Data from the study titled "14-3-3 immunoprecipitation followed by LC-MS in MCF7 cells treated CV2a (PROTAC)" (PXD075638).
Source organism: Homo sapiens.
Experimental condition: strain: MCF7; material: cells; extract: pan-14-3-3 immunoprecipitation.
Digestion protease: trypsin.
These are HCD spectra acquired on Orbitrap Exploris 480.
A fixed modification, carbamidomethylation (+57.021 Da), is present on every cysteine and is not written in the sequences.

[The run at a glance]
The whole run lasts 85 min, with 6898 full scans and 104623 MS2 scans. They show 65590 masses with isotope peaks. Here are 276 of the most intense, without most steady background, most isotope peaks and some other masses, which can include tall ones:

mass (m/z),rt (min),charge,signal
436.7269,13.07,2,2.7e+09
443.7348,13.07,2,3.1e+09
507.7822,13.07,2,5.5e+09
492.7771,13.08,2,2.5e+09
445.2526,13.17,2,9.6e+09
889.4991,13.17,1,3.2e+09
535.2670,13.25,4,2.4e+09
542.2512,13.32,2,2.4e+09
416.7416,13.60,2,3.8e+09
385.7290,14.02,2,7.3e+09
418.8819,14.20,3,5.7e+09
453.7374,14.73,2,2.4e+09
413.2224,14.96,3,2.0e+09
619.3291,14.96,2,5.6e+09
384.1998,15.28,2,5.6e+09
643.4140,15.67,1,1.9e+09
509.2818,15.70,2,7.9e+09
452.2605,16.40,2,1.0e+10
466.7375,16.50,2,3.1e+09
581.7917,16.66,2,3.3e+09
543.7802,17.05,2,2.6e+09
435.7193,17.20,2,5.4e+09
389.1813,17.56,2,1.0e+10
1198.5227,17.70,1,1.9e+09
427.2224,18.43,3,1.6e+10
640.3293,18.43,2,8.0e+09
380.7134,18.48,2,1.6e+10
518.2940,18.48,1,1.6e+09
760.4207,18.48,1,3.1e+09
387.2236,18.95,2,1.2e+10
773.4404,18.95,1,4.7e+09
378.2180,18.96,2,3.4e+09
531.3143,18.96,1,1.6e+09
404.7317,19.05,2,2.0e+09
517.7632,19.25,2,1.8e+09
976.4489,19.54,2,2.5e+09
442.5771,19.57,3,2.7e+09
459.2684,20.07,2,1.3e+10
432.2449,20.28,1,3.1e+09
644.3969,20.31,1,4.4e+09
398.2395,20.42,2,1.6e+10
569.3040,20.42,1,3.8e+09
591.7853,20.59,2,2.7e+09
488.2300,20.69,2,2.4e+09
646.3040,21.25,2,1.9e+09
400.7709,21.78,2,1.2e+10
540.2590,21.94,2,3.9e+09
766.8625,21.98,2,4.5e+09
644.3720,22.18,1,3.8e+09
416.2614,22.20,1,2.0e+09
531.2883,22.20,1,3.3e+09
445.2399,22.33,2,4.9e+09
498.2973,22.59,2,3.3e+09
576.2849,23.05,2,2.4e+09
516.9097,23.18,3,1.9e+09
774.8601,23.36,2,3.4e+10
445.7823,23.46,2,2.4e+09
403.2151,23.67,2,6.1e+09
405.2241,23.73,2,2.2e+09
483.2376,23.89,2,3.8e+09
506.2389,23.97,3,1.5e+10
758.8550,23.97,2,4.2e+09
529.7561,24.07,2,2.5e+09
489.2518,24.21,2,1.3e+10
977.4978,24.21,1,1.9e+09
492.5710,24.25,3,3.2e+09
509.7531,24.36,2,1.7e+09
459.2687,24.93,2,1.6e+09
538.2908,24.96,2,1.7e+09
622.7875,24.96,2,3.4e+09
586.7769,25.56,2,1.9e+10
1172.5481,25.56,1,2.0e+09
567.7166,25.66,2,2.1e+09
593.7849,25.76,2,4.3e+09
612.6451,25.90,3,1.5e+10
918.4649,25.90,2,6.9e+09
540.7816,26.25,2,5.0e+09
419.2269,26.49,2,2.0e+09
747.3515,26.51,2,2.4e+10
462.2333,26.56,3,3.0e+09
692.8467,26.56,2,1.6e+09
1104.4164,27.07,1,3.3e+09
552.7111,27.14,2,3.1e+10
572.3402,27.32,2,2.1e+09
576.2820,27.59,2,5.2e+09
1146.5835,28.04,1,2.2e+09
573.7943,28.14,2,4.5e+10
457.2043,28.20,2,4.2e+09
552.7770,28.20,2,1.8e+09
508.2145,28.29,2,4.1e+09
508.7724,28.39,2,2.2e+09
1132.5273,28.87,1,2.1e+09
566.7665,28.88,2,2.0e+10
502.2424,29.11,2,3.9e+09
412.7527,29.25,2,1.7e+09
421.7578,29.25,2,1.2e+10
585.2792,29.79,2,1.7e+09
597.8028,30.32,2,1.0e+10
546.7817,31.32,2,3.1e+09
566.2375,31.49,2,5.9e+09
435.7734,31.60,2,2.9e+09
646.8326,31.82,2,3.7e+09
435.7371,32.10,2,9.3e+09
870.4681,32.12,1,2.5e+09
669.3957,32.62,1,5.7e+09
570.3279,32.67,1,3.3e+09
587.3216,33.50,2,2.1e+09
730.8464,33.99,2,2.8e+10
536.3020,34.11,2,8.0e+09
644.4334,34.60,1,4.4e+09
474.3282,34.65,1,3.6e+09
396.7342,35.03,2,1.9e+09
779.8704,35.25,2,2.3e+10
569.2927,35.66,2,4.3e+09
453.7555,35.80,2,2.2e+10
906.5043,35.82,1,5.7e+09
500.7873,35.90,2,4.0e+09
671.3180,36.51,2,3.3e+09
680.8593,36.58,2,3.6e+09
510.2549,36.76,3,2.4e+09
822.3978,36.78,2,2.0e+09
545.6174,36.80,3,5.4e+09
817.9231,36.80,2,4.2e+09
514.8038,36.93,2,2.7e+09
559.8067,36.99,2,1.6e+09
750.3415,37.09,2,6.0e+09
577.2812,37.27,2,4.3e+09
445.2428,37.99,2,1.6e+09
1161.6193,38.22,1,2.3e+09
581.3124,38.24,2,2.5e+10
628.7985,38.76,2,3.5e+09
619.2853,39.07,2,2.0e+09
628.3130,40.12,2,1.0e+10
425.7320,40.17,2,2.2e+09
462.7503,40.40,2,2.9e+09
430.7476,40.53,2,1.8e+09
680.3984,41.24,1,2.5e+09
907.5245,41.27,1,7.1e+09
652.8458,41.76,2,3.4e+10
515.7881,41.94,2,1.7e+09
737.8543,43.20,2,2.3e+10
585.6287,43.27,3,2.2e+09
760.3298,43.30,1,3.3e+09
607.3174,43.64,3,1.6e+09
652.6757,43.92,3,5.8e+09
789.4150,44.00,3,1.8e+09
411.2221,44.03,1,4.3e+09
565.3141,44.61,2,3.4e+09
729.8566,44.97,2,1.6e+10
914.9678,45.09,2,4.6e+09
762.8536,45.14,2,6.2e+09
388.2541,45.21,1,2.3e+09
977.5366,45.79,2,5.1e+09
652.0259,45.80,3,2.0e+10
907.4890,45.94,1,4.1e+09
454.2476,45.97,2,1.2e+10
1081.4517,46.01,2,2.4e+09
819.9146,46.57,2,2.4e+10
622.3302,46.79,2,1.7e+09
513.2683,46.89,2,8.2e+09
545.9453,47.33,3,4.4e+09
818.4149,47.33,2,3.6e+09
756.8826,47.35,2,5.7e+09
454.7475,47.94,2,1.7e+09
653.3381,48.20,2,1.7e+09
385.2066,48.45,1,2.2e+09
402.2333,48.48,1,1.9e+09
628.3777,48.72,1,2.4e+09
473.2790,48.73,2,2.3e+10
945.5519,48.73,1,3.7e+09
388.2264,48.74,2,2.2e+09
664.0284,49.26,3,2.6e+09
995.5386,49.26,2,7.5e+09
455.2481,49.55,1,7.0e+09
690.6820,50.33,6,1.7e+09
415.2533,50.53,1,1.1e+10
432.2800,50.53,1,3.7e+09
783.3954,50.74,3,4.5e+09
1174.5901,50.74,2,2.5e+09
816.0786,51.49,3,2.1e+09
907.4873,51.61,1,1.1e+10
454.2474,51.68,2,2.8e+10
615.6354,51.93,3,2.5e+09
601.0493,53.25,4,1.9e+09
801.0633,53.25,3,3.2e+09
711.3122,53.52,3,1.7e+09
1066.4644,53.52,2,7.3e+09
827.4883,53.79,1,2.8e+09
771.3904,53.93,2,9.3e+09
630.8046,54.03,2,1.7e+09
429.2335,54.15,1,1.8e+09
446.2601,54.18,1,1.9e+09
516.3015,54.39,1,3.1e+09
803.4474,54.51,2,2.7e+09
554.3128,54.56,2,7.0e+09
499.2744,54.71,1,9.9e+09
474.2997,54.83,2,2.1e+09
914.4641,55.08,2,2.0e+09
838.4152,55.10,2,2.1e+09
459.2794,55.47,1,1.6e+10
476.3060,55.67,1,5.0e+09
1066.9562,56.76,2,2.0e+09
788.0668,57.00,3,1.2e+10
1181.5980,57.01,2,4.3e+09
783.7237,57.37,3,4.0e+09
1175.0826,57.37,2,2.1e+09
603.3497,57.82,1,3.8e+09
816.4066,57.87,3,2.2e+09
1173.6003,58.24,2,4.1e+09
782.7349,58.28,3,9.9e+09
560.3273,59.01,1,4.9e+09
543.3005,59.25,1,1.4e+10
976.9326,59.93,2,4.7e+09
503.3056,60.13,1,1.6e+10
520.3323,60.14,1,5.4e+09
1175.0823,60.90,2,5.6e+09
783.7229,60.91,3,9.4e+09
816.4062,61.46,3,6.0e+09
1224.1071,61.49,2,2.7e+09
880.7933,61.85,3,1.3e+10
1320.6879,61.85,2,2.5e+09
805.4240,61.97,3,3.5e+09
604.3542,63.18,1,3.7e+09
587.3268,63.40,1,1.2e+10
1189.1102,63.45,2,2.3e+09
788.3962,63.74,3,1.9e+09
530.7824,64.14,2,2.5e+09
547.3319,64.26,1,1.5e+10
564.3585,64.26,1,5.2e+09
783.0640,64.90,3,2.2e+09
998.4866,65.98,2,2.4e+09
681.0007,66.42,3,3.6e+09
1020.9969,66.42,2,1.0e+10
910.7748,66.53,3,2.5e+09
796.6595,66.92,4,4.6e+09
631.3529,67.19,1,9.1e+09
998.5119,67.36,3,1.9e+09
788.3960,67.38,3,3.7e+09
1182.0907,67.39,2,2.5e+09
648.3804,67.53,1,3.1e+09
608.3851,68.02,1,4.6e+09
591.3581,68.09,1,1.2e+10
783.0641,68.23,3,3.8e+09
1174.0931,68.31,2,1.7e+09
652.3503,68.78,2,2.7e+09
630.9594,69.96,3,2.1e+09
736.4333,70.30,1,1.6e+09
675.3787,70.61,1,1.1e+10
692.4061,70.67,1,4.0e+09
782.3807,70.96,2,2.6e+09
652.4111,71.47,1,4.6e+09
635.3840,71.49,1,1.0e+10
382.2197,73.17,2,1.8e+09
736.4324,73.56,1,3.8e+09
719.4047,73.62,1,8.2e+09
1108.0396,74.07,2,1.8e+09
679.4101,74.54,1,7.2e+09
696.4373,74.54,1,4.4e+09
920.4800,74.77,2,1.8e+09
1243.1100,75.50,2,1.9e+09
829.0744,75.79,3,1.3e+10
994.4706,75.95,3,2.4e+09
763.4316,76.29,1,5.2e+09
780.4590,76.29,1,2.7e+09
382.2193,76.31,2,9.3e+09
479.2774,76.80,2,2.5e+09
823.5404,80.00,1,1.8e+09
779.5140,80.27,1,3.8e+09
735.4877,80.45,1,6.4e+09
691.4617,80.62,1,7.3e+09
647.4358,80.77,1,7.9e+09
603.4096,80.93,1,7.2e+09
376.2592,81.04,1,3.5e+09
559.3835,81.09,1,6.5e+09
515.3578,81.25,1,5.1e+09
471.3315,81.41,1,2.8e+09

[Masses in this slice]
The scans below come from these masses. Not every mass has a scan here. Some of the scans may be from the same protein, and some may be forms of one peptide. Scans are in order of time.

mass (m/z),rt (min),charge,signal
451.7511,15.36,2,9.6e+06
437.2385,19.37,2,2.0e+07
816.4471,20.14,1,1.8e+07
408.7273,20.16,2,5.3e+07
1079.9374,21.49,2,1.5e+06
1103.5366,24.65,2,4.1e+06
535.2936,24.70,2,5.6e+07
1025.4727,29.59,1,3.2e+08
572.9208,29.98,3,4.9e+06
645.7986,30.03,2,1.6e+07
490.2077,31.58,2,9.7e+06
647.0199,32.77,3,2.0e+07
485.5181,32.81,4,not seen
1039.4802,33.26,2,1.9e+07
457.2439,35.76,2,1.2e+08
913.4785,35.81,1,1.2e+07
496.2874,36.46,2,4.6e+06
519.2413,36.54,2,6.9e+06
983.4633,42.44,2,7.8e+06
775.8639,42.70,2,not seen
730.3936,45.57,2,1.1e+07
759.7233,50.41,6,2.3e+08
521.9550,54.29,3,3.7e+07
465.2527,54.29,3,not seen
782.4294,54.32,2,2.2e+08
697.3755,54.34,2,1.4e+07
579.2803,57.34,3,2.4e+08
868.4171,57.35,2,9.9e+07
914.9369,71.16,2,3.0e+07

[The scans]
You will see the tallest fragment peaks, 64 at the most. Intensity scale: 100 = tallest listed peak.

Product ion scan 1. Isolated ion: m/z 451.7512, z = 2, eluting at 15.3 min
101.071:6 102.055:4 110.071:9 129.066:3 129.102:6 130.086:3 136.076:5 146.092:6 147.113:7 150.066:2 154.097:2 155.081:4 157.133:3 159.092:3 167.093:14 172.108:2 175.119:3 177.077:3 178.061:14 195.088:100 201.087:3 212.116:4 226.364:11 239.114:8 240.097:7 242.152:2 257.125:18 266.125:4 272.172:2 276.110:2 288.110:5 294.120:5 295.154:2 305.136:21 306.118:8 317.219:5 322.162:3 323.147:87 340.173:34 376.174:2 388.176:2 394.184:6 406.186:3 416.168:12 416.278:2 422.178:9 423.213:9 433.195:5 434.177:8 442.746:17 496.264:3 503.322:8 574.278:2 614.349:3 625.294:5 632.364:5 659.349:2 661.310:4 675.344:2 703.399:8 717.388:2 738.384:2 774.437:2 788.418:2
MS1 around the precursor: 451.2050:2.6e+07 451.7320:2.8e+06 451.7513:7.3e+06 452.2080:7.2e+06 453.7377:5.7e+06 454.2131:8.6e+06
Best candidate: QAAESVGIK [0.90]
Matched peaks:
101.071 a1
102.055 Imm-E
129.102 y1-H2O
130.086 y1-NH3
147.113 y1
172.108 a2
317.219 y3
442.746 parent-H2O++
503.322 y5
614.349 y6-H2O
625.294 b7-H2O
632.364 y6
703.399 y7
738.384 b8-H2O
774.437 y8

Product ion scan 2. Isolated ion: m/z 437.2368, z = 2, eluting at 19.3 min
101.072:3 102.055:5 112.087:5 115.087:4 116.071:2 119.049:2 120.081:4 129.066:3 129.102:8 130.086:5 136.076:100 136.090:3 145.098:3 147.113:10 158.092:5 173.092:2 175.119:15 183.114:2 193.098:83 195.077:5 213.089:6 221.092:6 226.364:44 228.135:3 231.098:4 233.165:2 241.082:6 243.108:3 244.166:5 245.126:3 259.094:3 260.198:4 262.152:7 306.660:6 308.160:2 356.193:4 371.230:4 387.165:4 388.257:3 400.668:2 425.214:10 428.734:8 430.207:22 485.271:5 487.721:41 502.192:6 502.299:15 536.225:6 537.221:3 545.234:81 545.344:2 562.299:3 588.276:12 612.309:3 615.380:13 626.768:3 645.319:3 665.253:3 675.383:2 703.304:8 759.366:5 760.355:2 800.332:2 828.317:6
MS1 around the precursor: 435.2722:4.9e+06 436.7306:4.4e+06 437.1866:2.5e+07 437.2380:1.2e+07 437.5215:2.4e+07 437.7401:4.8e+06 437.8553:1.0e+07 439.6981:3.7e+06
Best candidate: EELNQLK [0.90]
Matched peaks:
101.072 Imm-Q
102.055 a1
129.102 y1-H2O
130.086 y1-NH3
147.113 y1
231.098 a2
241.082 b2-H2O
259.094 b2
260.198 y2
371.230 y3-NH3
388.257 y3
485.271 y4-NH3
502.299 y4
615.380 y5

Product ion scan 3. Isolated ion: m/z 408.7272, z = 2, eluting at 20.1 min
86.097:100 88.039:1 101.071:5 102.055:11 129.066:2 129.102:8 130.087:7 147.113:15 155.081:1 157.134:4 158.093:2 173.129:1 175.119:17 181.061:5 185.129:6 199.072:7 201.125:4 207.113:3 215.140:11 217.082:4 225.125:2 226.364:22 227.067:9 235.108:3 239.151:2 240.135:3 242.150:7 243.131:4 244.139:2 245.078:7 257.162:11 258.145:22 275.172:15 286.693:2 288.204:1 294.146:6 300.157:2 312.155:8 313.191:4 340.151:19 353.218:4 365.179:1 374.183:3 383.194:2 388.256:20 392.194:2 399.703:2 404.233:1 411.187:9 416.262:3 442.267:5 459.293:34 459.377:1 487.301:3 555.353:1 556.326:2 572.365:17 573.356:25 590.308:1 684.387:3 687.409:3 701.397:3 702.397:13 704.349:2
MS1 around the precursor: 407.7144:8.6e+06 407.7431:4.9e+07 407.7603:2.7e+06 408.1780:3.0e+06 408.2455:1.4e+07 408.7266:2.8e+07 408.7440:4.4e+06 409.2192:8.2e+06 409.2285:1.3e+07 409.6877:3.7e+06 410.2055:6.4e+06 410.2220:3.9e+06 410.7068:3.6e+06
Best candidate: EDLAIQK [0.98]
Matched peaks:
86.097 Imm-L/I
88.039 Imm-D
101.071 Imm-Q
102.055 a1
129.102 y1-H2O
130.087 y1-NH3
147.113 y1
157.134 int. LA-CO
185.129 int. LA
217.082 a2
227.067 b2-H2O
242.150 int. IQ
245.078 b2
257.162 y2-H2O
258.145 y2-NH3
275.172 y2
286.693 y5++
300.157 int. DLA
340.151 b3-H2O
388.256 y3
411.187 b4-H2O
442.267 y4-NH3
459.293 y4
555.353 y5-NH3
687.409 y6

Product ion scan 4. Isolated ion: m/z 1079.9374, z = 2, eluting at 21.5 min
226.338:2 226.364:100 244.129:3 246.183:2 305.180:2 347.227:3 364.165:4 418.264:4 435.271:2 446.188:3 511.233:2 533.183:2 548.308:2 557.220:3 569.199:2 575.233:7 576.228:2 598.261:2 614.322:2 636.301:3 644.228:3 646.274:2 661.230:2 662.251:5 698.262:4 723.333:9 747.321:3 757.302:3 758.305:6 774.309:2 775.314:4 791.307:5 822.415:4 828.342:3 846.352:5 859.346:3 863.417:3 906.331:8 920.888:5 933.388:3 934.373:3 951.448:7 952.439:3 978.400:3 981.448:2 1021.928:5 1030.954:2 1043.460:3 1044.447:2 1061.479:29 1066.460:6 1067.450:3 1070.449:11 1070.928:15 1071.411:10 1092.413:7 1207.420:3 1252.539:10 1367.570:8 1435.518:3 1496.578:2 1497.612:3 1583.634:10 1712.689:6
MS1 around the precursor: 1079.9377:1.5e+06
Best candidate: DSDKESEDGEDEVSCETVK with an M+1 precursor [0.99]
Matched peaks:
246.183 y2
347.227 y3
446.188 b4
557.220 b5-H2O
575.233 b5
598.261 y10++
636.301 y5
662.251 b6
723.333 y6
791.307 b7
822.415 y7
906.331 b8
920.888 y16++
951.448 y8
978.400 y17++
1021.928 y18++
1066.460 y9
1070.449 parent-H2O++
1070.928 parent-NH3++
1092.413 b10
1207.420 b11
1252.539 y11
1367.570 y12
1435.518 b13
1496.578 y13
1583.634 y14
1712.689 y15

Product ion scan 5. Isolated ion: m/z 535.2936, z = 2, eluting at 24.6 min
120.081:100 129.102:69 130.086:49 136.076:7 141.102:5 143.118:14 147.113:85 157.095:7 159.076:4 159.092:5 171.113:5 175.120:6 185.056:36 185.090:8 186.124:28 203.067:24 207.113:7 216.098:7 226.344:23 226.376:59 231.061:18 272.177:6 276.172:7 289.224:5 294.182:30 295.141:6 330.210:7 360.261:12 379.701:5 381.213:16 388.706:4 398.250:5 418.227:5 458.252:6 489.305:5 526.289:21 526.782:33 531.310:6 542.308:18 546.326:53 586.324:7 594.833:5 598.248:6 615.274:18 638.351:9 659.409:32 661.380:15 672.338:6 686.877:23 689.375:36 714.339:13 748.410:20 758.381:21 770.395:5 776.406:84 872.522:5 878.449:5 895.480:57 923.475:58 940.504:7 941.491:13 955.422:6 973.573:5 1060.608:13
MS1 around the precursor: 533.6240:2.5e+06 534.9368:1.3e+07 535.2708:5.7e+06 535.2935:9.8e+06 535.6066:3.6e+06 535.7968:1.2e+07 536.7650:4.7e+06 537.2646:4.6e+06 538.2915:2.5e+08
Best candidate: RIQSGFSFK [0.99]
Matched peaks:
120.081 Imm-F
129.102 y1-H2O
130.086 y1-NH3
147.113 y1
216.098 int. QS
276.172 y2-H2O
294.182 y2
379.701 b7-H2O++
381.213 y3
388.706 b7++
398.250 b3
526.289 parent-H2O++
526.782 parent-NH3++
542.308 b5
661.380 a6
672.338 y6
689.375 b6
748.410 a7
776.406 b7
895.480 a8
923.475 b8

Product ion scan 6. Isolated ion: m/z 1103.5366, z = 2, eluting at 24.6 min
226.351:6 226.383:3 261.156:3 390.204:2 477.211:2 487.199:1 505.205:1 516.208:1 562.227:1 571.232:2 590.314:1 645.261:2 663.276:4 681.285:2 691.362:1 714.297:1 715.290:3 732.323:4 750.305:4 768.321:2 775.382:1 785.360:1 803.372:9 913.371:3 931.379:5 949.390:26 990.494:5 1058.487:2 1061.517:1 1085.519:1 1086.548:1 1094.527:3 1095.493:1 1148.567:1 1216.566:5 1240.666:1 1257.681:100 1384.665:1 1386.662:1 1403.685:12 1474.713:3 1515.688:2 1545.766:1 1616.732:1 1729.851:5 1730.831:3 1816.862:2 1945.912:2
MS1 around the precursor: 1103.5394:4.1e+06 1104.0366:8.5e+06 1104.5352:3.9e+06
Best candidate: KSTCPSAAPSASAPAMTTVENK [0.90]
Matched peaks:
261.156 y2
390.204 y3
477.211 b4
590.314 y5
691.362 y6
732.323 b7
775.382 a8
785.360 b8-H2O
803.372 b8
990.494 y9
1058.487 b11
1061.517 y10
1094.527 parent-H2O++
1148.567 y11
1216.566 b13
1384.665 b15
1386.662 y14-NH3
1403.685 y14
1474.713 y15
1515.688 b16
1545.766 y16
1616.732 b17
1729.851 y18
1816.862 b19
1945.912 b20

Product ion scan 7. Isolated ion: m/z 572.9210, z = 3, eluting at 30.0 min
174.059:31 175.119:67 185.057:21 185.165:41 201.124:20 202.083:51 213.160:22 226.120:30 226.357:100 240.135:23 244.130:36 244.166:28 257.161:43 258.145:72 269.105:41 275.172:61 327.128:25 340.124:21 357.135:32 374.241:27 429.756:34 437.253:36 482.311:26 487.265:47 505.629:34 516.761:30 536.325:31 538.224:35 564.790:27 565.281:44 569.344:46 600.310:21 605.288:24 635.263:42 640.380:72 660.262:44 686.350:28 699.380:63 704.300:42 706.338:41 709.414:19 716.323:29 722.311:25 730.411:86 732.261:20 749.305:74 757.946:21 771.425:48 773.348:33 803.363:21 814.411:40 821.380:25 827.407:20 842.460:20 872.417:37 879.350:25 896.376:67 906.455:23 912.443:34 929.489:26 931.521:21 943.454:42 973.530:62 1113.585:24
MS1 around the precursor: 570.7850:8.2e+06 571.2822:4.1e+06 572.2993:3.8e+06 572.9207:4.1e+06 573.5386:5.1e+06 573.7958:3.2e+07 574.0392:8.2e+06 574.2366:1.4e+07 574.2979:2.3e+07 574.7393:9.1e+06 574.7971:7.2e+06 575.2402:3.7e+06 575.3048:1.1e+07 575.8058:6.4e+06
Best candidate: DHSPTPSVFNSDEER [0.99]
Matched peaks:
175.119 y1
340.124 b3
538.224 b5
635.263 y5
704.300 b7-H2O
722.311 b7
749.305 y6
803.363 b8-H2O
821.380 b8
879.350 y7-NH3
896.376 y7

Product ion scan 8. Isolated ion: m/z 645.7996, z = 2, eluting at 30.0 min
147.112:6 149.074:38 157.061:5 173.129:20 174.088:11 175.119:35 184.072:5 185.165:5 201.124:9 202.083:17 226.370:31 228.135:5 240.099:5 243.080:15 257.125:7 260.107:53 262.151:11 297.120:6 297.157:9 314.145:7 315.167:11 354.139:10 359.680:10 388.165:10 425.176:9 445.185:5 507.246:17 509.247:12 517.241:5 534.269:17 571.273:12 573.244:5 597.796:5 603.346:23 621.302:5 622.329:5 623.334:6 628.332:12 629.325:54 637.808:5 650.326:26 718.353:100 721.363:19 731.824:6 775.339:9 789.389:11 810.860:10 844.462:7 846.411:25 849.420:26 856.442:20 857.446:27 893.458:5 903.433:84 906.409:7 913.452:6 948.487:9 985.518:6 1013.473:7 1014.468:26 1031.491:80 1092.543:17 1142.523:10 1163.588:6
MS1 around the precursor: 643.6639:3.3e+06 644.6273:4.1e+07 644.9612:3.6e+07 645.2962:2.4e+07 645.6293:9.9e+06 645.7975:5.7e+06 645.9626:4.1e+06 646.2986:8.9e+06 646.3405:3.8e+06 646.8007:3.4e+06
Best candidate: MQQGGAPSPFDR [0.99]
Matched peaks:
175.119 y1
243.080 b2-NH3
257.125 int. QQ
260.107 b2
314.145 int. QQG
359.680 y6++
388.165 b3
445.185 b4
507.246 y10-H2O++
517.241 y4-NH3
534.269 y4
571.273 y11-H2O++
573.244 b6
621.302 y5
718.353 y6
789.389 y7
846.411 y8
903.433 y9
1013.473 y10-H2O
1014.468 y10-NH3
1031.491 y10
1142.523 y11-NH3

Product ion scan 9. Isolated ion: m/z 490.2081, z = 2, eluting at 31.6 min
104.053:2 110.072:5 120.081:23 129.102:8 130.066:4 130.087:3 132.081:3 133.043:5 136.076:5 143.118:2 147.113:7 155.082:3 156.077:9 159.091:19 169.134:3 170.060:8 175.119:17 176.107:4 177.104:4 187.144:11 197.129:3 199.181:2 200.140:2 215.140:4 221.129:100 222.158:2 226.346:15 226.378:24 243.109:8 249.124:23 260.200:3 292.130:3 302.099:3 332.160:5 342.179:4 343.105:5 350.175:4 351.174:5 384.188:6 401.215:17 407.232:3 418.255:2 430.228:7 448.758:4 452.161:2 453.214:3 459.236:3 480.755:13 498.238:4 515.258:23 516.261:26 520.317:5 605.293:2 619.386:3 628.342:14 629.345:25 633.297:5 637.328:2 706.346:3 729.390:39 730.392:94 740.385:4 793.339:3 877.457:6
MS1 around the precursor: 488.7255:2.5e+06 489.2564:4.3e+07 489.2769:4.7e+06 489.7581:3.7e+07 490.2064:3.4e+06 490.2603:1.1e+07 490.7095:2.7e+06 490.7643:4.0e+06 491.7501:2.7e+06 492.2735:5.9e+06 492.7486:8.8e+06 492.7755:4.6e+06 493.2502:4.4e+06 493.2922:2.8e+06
Best candidate: WCYQVSH [0.75]; else something else [0.25]
Matched peaks:
110.072 Imm-H
133.043 Imm-C(cam)
136.076 Imm-Y
156.077 y1
159.091 Imm-W
243.109 y2
342.179 y3
453.214 y4-NH3
633.297 y5
793.339 y6

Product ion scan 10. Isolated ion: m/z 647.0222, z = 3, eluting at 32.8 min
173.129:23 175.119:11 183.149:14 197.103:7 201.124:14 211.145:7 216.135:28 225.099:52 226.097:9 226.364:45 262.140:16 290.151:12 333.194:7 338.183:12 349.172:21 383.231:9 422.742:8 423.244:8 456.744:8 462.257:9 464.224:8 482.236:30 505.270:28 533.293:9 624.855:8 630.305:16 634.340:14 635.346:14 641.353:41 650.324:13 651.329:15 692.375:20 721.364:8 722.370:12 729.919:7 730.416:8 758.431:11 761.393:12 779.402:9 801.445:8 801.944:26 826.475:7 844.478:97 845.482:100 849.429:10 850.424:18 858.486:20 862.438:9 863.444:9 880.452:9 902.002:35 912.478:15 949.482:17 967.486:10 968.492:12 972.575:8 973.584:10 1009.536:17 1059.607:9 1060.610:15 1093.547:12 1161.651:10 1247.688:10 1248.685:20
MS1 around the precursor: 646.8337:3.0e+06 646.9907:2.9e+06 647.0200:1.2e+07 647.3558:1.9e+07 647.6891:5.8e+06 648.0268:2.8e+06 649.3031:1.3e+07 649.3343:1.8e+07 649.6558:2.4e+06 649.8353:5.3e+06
Best candidate: HSISGPISTSKPLTALSDK [0.99]
Matched peaks:
173.129 int. SI-CO
183.149 int. PI-CO
197.103 a2
201.124 int. SI
211.145 int. PI
216.135 int. SK
225.099 b2
262.140 y2
290.151 b6++
338.183 b3
349.172 y3
383.231 int. PLTA
422.742 y8++
462.257 y4
464.224 b5-H2O
482.236 b5
533.293 y5
634.340 y6
641.353 parent-NH3+++
692.375 b7
761.393 b8-H2O
779.402 b8
801.445 y16++
826.475 y8-H2O
844.478 y8
845.482 y8 13C
862.438 b9-H2O
863.444 b9-H2O 13C
880.452 b9
949.482 b10-H2O
967.486 b10
972.575 y9
973.584 y9 13C
1059.607 y10
1247.688 y12

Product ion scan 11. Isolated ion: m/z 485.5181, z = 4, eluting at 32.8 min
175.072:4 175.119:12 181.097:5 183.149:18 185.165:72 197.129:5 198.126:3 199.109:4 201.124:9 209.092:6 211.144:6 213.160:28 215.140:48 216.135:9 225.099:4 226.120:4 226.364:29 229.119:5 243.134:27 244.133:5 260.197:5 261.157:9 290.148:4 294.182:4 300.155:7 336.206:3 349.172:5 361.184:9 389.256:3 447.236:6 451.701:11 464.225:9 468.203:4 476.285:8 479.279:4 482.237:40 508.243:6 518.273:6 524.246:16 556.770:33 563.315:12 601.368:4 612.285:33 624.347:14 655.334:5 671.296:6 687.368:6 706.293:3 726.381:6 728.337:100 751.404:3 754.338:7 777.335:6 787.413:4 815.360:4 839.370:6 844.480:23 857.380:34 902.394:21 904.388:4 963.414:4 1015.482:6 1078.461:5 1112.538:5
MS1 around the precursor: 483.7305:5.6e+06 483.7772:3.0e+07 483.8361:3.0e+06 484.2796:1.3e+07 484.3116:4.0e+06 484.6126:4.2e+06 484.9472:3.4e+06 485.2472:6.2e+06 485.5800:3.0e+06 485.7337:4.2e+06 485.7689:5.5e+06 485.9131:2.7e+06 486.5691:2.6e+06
The same neutral mass as scan 10, in a different charge state and at about the same time. Recurring here: scan 10's b2, b5, b6++, y3 and y8.
Best candidate: HSISGPISTSKPLTALSDK [0.90]
Matched peaks:
225.099 b2
290.148 b6++
349.172 y3
464.225 b5-H2O
482.237 b5
624.347 y12++
844.480 y8

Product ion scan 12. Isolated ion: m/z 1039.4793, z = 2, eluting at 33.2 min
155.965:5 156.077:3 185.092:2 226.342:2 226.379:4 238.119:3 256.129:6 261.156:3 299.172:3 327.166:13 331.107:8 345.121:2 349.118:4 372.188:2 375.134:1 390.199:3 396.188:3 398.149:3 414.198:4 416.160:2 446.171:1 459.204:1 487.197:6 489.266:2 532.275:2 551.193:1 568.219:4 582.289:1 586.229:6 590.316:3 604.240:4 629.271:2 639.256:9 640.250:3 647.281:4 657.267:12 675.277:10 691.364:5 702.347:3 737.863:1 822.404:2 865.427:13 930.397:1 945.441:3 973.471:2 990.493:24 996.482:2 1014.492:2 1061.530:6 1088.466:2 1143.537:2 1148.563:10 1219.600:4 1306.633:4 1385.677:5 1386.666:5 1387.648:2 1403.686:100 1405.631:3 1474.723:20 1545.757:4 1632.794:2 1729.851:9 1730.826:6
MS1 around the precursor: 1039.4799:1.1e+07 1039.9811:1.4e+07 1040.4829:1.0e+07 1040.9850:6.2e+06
Compared with scan 6, this peptide measures about 128.11 Da lighter. Recurring here: scan 6's y6, y9, y10, y11, y14, y15, y16 and y18. Shifted by that mass: scan 6's b13 to 1088.466 (b12 here).
Best candidate: STCPSAAPSASAPAMTTVENK [0.99]
Matched peaks:
185.092 int. PS
238.119 int. PSA-H2O
256.129 int. PSA
261.156 y2
327.166 int. PSAA
331.107 b3-H2O
345.121 int. CPS
349.118 b3
372.188 y3-H2O
390.199 y3
414.198 int. PSASA
416.160 int. CPSA
446.171 b4
489.266 y4
586.229 b6-H2O
590.316 y5
604.240 b6
647.281 a7
657.267 b7-H2O
675.277 b7
691.364 y6
702.347 y14++
737.863 y15++
822.404 y7
865.427 y18++
930.397 b10
945.441 y19++
973.471 y9-NH3
990.493 y9
1061.530 y10
1088.466 b12
1148.563 y11
1219.600 y12
1306.633 y13
1385.677 y14-H2O
1386.666 y14-NH3
1403.686 y14
1474.723 y15
1545.757 y16
1632.794 y17
1729.851 y18

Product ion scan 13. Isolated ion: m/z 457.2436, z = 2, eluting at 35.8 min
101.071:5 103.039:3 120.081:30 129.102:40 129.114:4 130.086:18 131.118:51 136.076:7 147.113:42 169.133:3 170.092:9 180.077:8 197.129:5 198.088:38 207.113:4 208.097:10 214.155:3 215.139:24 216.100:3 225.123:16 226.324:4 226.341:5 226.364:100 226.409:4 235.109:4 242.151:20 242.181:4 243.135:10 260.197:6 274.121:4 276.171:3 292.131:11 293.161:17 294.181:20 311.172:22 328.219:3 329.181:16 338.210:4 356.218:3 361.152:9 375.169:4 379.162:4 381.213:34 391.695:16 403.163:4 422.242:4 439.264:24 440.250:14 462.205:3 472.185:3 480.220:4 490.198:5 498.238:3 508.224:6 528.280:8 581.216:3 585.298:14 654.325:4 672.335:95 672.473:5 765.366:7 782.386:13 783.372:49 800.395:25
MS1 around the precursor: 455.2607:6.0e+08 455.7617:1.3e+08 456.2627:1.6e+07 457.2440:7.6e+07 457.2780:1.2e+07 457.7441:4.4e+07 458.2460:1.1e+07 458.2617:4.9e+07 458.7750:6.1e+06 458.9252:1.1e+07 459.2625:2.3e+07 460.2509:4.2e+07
Compared with scan 5, this peptide measures about 156.10 Da lighter. The peaks in common include that scan's y1, y2, y3 and y6. Moved by the same mass: that scan's b3 to 242.151 (b2 here).
Best candidate: IQSGFSFK [0.99]
Matched peaks:
101.071 Imm-Q
120.081 Imm-F
129.102 y1-H2O
130.086 y1-NH3
147.113 y1
198.088 int. QS-H2O
207.113 int. FS-CO
214.155 a2
216.100 int. QS
225.123 b2-NH3
235.109 int. FS
242.151 b2
274.121 int. SGF-H2O
276.171 y2-H2O
292.131 int. SGF
294.181 y2
311.172 b3-H2O
329.181 b3
379.162 int. SGFS
381.213 y3
391.695 y7-H2O++
528.280 y4
585.298 y5
654.325 y6-H2O
672.335 y6
782.386 y7-H2O
783.372 y7-NH3
800.395 y7

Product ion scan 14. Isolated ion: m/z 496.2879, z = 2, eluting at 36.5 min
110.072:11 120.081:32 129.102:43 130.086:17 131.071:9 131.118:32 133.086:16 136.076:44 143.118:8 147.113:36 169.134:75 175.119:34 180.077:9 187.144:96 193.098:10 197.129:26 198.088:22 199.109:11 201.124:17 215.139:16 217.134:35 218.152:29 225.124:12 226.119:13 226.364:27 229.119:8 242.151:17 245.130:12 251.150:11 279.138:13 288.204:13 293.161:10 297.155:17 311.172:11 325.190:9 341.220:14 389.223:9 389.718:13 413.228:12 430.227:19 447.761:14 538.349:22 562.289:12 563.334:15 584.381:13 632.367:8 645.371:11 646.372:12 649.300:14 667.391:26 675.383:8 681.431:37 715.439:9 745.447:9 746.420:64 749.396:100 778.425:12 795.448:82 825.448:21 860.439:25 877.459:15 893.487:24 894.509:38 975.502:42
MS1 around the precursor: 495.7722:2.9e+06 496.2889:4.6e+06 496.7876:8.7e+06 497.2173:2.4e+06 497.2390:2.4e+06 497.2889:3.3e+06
Best candidate: PVQEHLLR [0.99]
Matched peaks:
110.072 Imm-H
169.134 a2
175.119 y1
197.129 b2
288.204 y2
325.190 b3
389.223 y6-H2O++
389.718 y6-NH3++
447.761 y7++
538.349 y4
667.391 y5
778.425 y6-NH3
795.448 y6
894.509 y7

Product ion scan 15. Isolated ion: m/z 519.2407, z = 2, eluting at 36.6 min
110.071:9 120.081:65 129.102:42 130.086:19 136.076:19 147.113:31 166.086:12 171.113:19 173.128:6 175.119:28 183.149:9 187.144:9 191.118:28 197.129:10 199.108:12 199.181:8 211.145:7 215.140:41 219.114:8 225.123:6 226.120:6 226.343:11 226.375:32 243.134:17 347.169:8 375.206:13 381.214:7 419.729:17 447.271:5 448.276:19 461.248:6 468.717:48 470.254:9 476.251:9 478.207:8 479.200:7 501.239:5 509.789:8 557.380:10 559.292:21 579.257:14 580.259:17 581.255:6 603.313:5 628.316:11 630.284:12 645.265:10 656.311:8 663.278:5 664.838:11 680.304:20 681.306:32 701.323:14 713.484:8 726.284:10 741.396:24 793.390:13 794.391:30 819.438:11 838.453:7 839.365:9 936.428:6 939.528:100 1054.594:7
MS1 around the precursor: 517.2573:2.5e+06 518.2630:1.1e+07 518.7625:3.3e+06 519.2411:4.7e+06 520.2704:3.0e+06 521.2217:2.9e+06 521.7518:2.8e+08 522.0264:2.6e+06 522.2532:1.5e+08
Best candidate: TPLS[Phospho]PSPMK [0.99]
Matched peaks:
129.102 y1-H2O
130.086 y1-NH3
147.113 y1
171.113 a2
199.108 b2
375.206 y3
381.214 b4-H3PO4
419.729 y8-H3PO4++
468.717 y8++
470.254 parent-H3PO4++
559.292 y5
628.316 y6-H3PO4
645.265 b6-H2O
663.278 b6
726.284 y6
741.396 y7-H3PO4
793.390 b8-H3PO4
838.453 y8-H3PO4
936.428 y8

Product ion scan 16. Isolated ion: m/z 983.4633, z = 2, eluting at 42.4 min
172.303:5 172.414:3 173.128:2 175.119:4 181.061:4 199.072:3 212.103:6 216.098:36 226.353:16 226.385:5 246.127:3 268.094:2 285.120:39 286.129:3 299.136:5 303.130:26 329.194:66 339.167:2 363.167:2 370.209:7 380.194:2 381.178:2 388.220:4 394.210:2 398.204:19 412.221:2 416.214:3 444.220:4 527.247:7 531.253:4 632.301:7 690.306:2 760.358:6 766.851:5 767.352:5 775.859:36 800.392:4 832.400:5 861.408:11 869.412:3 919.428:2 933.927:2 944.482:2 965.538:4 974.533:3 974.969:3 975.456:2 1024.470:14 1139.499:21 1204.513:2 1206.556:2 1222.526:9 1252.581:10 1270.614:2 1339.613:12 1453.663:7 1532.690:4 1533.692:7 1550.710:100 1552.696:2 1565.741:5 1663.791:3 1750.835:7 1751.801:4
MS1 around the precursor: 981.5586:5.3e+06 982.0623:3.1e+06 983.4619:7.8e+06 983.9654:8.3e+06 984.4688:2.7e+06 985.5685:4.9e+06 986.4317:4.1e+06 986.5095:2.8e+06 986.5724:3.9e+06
Best candidate: SQSLPNSLDYTQTSDPGR [0.99]
Matched peaks:
175.119 y1
199.072 b2-NH3
212.103 int. PN
216.098 b2
285.120 b3-H2O
299.136 int. PNS
303.130 b3
329.194 y3
388.220 a4
398.204 b4-H2O
412.221 int. SLPN
416.214 b4
444.220 y4
527.247 int. PNSLD
531.253 y5
632.301 y6
690.306 int. PNSLDY
760.358 y7
766.851 y14-H2O++
767.352 y14-NH3++
775.859 y14++
832.400 y15++
861.408 y8
1024.470 y9
1139.499 y10
1206.556 b11
1252.581 y11
1339.613 y12
1453.663 y13
1532.690 y14-H2O
1533.692 y14-NH3
1550.710 y14
1663.791 y15
1750.835 y16

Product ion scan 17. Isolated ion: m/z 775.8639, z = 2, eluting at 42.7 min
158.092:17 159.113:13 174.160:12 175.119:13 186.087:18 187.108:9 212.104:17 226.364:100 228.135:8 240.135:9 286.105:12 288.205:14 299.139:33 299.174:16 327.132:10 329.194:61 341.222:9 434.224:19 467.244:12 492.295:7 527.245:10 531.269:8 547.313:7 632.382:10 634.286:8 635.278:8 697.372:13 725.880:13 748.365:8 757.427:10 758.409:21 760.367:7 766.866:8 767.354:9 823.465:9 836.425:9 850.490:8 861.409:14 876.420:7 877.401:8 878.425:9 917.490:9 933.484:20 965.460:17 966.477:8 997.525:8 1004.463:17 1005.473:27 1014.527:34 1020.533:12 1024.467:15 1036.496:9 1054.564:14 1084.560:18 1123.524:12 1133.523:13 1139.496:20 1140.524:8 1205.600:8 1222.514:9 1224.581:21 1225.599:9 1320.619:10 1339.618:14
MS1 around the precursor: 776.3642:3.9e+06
Relative to scan 16, this peptide measures about 415.20 Da lighter. Shared peaks include that scan's y1, y3, y7, y8, y9, y10 and y12.
Best candidate: PNSLDYTQTSDPGR [0.90]
Matched peaks:
158.092 y1-NH3
175.119 y1
212.104 b2
299.139 b3
329.194 y3
527.245 b5
760.367 y7
767.354 parent-NH3++
861.409 y8
1024.467 y9
1139.496 y10
1222.514 b11
1339.618 y12

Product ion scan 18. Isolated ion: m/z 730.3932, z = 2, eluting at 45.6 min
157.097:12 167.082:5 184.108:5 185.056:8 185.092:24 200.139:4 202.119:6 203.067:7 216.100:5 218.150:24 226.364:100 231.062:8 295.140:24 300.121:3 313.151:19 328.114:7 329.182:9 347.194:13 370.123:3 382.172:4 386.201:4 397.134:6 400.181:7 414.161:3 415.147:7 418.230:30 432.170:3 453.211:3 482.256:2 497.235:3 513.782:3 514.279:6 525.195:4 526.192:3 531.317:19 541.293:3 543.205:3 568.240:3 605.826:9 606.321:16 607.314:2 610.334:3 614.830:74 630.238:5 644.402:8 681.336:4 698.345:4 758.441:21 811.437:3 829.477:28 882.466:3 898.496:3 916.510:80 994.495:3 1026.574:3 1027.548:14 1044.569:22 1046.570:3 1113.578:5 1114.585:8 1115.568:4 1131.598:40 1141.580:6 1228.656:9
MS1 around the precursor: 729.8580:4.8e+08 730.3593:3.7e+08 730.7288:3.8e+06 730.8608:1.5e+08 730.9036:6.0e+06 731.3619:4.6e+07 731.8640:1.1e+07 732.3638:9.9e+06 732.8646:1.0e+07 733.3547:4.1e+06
Best candidate: not identified
Some peaks fit a peptide that may have been co-isolated: DDPSQSANLLAEAK/2 at m/z 729.86, with y2 218.150, b2 231.062, b3 328.114, y3 347.194, b4 415.147, y4 418.230, y5 531.317, b5 543.205, b6 630.238, y6 644.402, y7 758.441, y8 829.477, y9 916.510, y10 1044.569, y11 1131.598, y12 1228.656

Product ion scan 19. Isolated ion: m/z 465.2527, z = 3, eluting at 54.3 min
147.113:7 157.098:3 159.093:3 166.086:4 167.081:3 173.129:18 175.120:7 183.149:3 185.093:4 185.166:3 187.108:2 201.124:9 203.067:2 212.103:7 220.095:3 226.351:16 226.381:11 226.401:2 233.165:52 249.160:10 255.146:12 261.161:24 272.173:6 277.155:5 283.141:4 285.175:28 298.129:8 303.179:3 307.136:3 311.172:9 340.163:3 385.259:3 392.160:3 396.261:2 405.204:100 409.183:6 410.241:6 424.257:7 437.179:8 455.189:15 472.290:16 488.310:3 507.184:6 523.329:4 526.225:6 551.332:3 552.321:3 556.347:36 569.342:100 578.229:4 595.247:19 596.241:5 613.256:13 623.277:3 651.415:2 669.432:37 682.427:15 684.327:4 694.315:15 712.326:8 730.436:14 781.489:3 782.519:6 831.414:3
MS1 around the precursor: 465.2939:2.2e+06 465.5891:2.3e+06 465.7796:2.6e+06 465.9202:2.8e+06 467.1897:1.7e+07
Best candidate: PGGAGDASVLPSLPR [0.99]
Matched peaks:
175.120 y1
212.103 b3
255.146 y2-NH3
272.173 y2
283.141 b4
285.175 y5++
340.163 b5
385.259 y3
437.179 b6-H2O
455.189 b6
472.290 y4
526.225 b7
551.332 y5-H2O
552.321 y5-NH3
569.342 y5
595.247 b8-H2O
613.256 b8
682.427 y6
694.315 b9-H2O
712.326 b9
781.489 y7

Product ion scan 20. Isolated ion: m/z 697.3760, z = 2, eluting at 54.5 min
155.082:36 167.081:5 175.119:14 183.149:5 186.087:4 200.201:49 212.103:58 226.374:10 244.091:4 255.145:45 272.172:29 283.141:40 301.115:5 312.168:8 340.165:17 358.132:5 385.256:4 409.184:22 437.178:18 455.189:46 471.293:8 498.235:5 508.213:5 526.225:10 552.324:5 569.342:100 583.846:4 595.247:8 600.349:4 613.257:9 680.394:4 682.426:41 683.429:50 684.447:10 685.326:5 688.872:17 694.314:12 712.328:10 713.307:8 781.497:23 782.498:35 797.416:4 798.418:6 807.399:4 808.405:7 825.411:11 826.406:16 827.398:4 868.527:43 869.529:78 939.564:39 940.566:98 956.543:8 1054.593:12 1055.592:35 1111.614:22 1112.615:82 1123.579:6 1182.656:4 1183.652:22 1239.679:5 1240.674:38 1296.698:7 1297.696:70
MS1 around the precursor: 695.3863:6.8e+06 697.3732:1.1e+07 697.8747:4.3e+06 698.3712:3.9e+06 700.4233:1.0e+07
The same neutral mass as scan 19, at another charge and at about the same time. The peaks in common include scan 19's b8, b9, y1, y2, y3, y5, y6 and y7.
Best candidate: PGGAGDASVLPSLPR [0.99]
Matched peaks:
155.082 b2
175.119 y1
186.087 int. GGA
212.103 b3
244.091 int. AGD
255.145 y2-NH3
272.172 y2
283.141 b4
301.115 int. GAGD
312.168 a5
340.165 b5
385.256 y3
437.178 b6-H2O
455.189 b6
498.235 a7
508.213 b7-H2O
526.225 b7
569.342 y5
595.247 b8-H2O
613.257 b8
682.426 y6
694.314 b9-H2O
712.328 b9
781.497 y7
797.416 a10
807.399 b10-H2O
825.411 b10
868.527 y8
939.564 y9
1054.593 y10
1111.614 y11
1182.656 y12
1239.679 y13
1296.698 y14

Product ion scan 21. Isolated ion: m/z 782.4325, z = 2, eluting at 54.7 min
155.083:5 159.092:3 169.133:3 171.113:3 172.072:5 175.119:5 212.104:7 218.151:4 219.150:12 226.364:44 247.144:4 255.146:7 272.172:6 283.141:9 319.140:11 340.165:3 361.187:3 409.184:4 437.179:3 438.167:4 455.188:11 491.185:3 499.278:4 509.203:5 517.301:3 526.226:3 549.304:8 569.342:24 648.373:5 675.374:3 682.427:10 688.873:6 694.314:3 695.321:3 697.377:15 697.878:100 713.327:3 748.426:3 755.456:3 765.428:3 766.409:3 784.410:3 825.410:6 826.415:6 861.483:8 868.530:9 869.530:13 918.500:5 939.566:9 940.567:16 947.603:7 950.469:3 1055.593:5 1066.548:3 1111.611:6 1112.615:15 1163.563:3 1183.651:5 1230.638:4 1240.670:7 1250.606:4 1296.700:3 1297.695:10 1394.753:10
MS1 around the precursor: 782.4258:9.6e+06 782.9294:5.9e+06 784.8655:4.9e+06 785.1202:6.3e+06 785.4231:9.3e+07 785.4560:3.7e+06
Compared with scan 20, this peptide measures about 170.11 Da heavier. Recurring here: scan 20's y1, y2, y5, y6, y8, y9, y11 and y14.
Best candidate: AVPGGAGDASVLPSLPR [0.99]
Matched peaks:
171.113 b2
175.119 y1
255.146 y2-NH3
272.172 y2
569.342 y5
682.427 y6
697.377 y15++
868.530 y8
939.566 y9
1111.611 y11
1296.700 y14

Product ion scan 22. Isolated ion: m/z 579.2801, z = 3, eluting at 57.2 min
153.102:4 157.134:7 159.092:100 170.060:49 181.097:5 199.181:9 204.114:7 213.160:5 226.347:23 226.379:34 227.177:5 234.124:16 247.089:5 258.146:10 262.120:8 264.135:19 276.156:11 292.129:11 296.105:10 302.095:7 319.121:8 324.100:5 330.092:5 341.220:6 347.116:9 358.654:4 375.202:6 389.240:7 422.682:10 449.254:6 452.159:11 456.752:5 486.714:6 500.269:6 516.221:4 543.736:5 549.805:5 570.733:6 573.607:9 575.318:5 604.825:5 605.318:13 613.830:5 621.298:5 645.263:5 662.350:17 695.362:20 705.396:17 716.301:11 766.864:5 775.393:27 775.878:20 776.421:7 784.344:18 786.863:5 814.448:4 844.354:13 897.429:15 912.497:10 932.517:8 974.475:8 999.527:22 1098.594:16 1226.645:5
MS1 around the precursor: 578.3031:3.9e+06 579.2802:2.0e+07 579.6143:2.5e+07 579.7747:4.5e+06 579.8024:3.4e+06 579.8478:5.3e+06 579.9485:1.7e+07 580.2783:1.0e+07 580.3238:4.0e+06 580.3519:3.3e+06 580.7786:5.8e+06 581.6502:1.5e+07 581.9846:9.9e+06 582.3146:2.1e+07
Best candidate: WCYQVSHLSWLEK [0.99]
Matched peaks:
159.092 Imm-W
258.146 y2-H2O
276.156 y2
319.121 a2
347.116 b2
389.240 y3
452.159 int. CYQ
456.752 y7++
500.269 y8++
549.805 y9++
573.607 parent-NH3+++
575.318 y4
604.825 y10-H2O++
605.318 y10-NH3++
613.830 y10++
662.350 y5
695.362 y11++
766.864 y12-NH3++
912.497 y7
999.527 y8
1098.594 y9
1226.645 y10

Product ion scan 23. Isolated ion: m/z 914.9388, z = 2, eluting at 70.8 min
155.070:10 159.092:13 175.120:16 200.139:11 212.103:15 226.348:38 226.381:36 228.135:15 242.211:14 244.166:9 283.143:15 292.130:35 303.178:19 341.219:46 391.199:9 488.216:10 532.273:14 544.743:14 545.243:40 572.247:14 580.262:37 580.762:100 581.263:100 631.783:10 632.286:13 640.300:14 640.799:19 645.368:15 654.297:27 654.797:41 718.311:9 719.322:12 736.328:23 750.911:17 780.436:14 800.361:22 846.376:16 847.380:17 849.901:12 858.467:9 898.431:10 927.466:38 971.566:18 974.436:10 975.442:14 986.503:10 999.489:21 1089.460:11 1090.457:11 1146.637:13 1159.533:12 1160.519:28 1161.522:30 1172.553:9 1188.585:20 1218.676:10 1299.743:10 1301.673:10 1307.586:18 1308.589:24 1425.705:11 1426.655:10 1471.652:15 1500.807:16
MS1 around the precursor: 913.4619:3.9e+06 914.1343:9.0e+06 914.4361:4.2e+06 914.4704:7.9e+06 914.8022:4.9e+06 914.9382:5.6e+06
Best candidate: no reliable match

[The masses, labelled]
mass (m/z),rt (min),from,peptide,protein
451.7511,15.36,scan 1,QAAESVGIK,SPECC1L
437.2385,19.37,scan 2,EELNQLK,SPECC1L (or a close relative)
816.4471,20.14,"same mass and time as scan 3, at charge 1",EDLAIQK,RMDN3 (or a close relative)
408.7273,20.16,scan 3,EDLAIQK,RMDN3 (or a close relative)
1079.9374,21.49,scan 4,DSDKESEDGEDEVSCETVK with an M+1 precursor,RMDN3
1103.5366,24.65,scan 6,KSTCPSAAPSASAPAMTTVENK,SPECC1L
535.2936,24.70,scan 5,RIQSGFSFK,RMDN3
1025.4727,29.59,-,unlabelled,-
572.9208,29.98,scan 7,DHSPTPSVFNSDEER,FIP1L1
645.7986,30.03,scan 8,MQQGGAPSPFDR,PFKP
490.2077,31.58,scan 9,WCYQVSH (uncertain),"RMDN3, if the peptide is right"
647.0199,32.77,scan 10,HSISGPISTSKPLTALSDK,SPECC1L
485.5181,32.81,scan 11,HSISGPISTSKPLTALSDK,SPECC1L
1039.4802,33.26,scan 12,STCPSAAPSASAPAMTTVENK,SPECC1L
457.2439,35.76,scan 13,IQSGFSFK,RMDN3
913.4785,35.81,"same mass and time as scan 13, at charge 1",IQSGFSFK,RMDN3
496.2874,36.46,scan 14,PVQEHLLR,SPECC1L
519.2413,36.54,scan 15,TPLS[Phospho]PSPMK,SPECC1L
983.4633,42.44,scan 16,SQSLPNSLDYTQTSDPGR,RMDN3
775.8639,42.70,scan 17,PNSLDYTQTSDPGR,RMDN3
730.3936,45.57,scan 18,unlabelled,-
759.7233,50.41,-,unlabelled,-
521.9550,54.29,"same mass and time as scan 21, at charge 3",AVPGGAGDASVLPSLPR,RMDN3
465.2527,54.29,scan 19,PGGAGDASVLPSLPR,RMDN3
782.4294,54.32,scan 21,AVPGGAGDASVLPSLPR,RMDN3
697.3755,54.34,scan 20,PGGAGDASVLPSLPR,RMDN3
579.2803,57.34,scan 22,WCYQVSHLSWLEK,RMDN3
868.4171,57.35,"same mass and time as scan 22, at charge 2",WCYQVSHLSWLEK,RMDN3
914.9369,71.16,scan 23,unlabelled,-

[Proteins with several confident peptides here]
- Scans 1, 2, 6, 10, 11, 12, 14 and 15: 7 peptides of Cytospin-A (SPECC1L, Q69YQ0). These scans cover residues 76-97, 255-261, 865-873, 886-904, 912-919 and 1077-1085 of its 1117 residues. 1 of the peptides could also come from a close relative.
- Scans 3, 4, 5, 13, 16, 17, 19, 20, 21 and 22: 9 peptides of Regulator of microtubule dynamics protein 3 (RMDN3, Q96TC7). These scans cover residues 44-61, 68-84, 188-206, 341-349, 372-384 and 453-459 of its 470 residues. 1 of the peptides could also come from a close relative. Scan 9 may belong here too.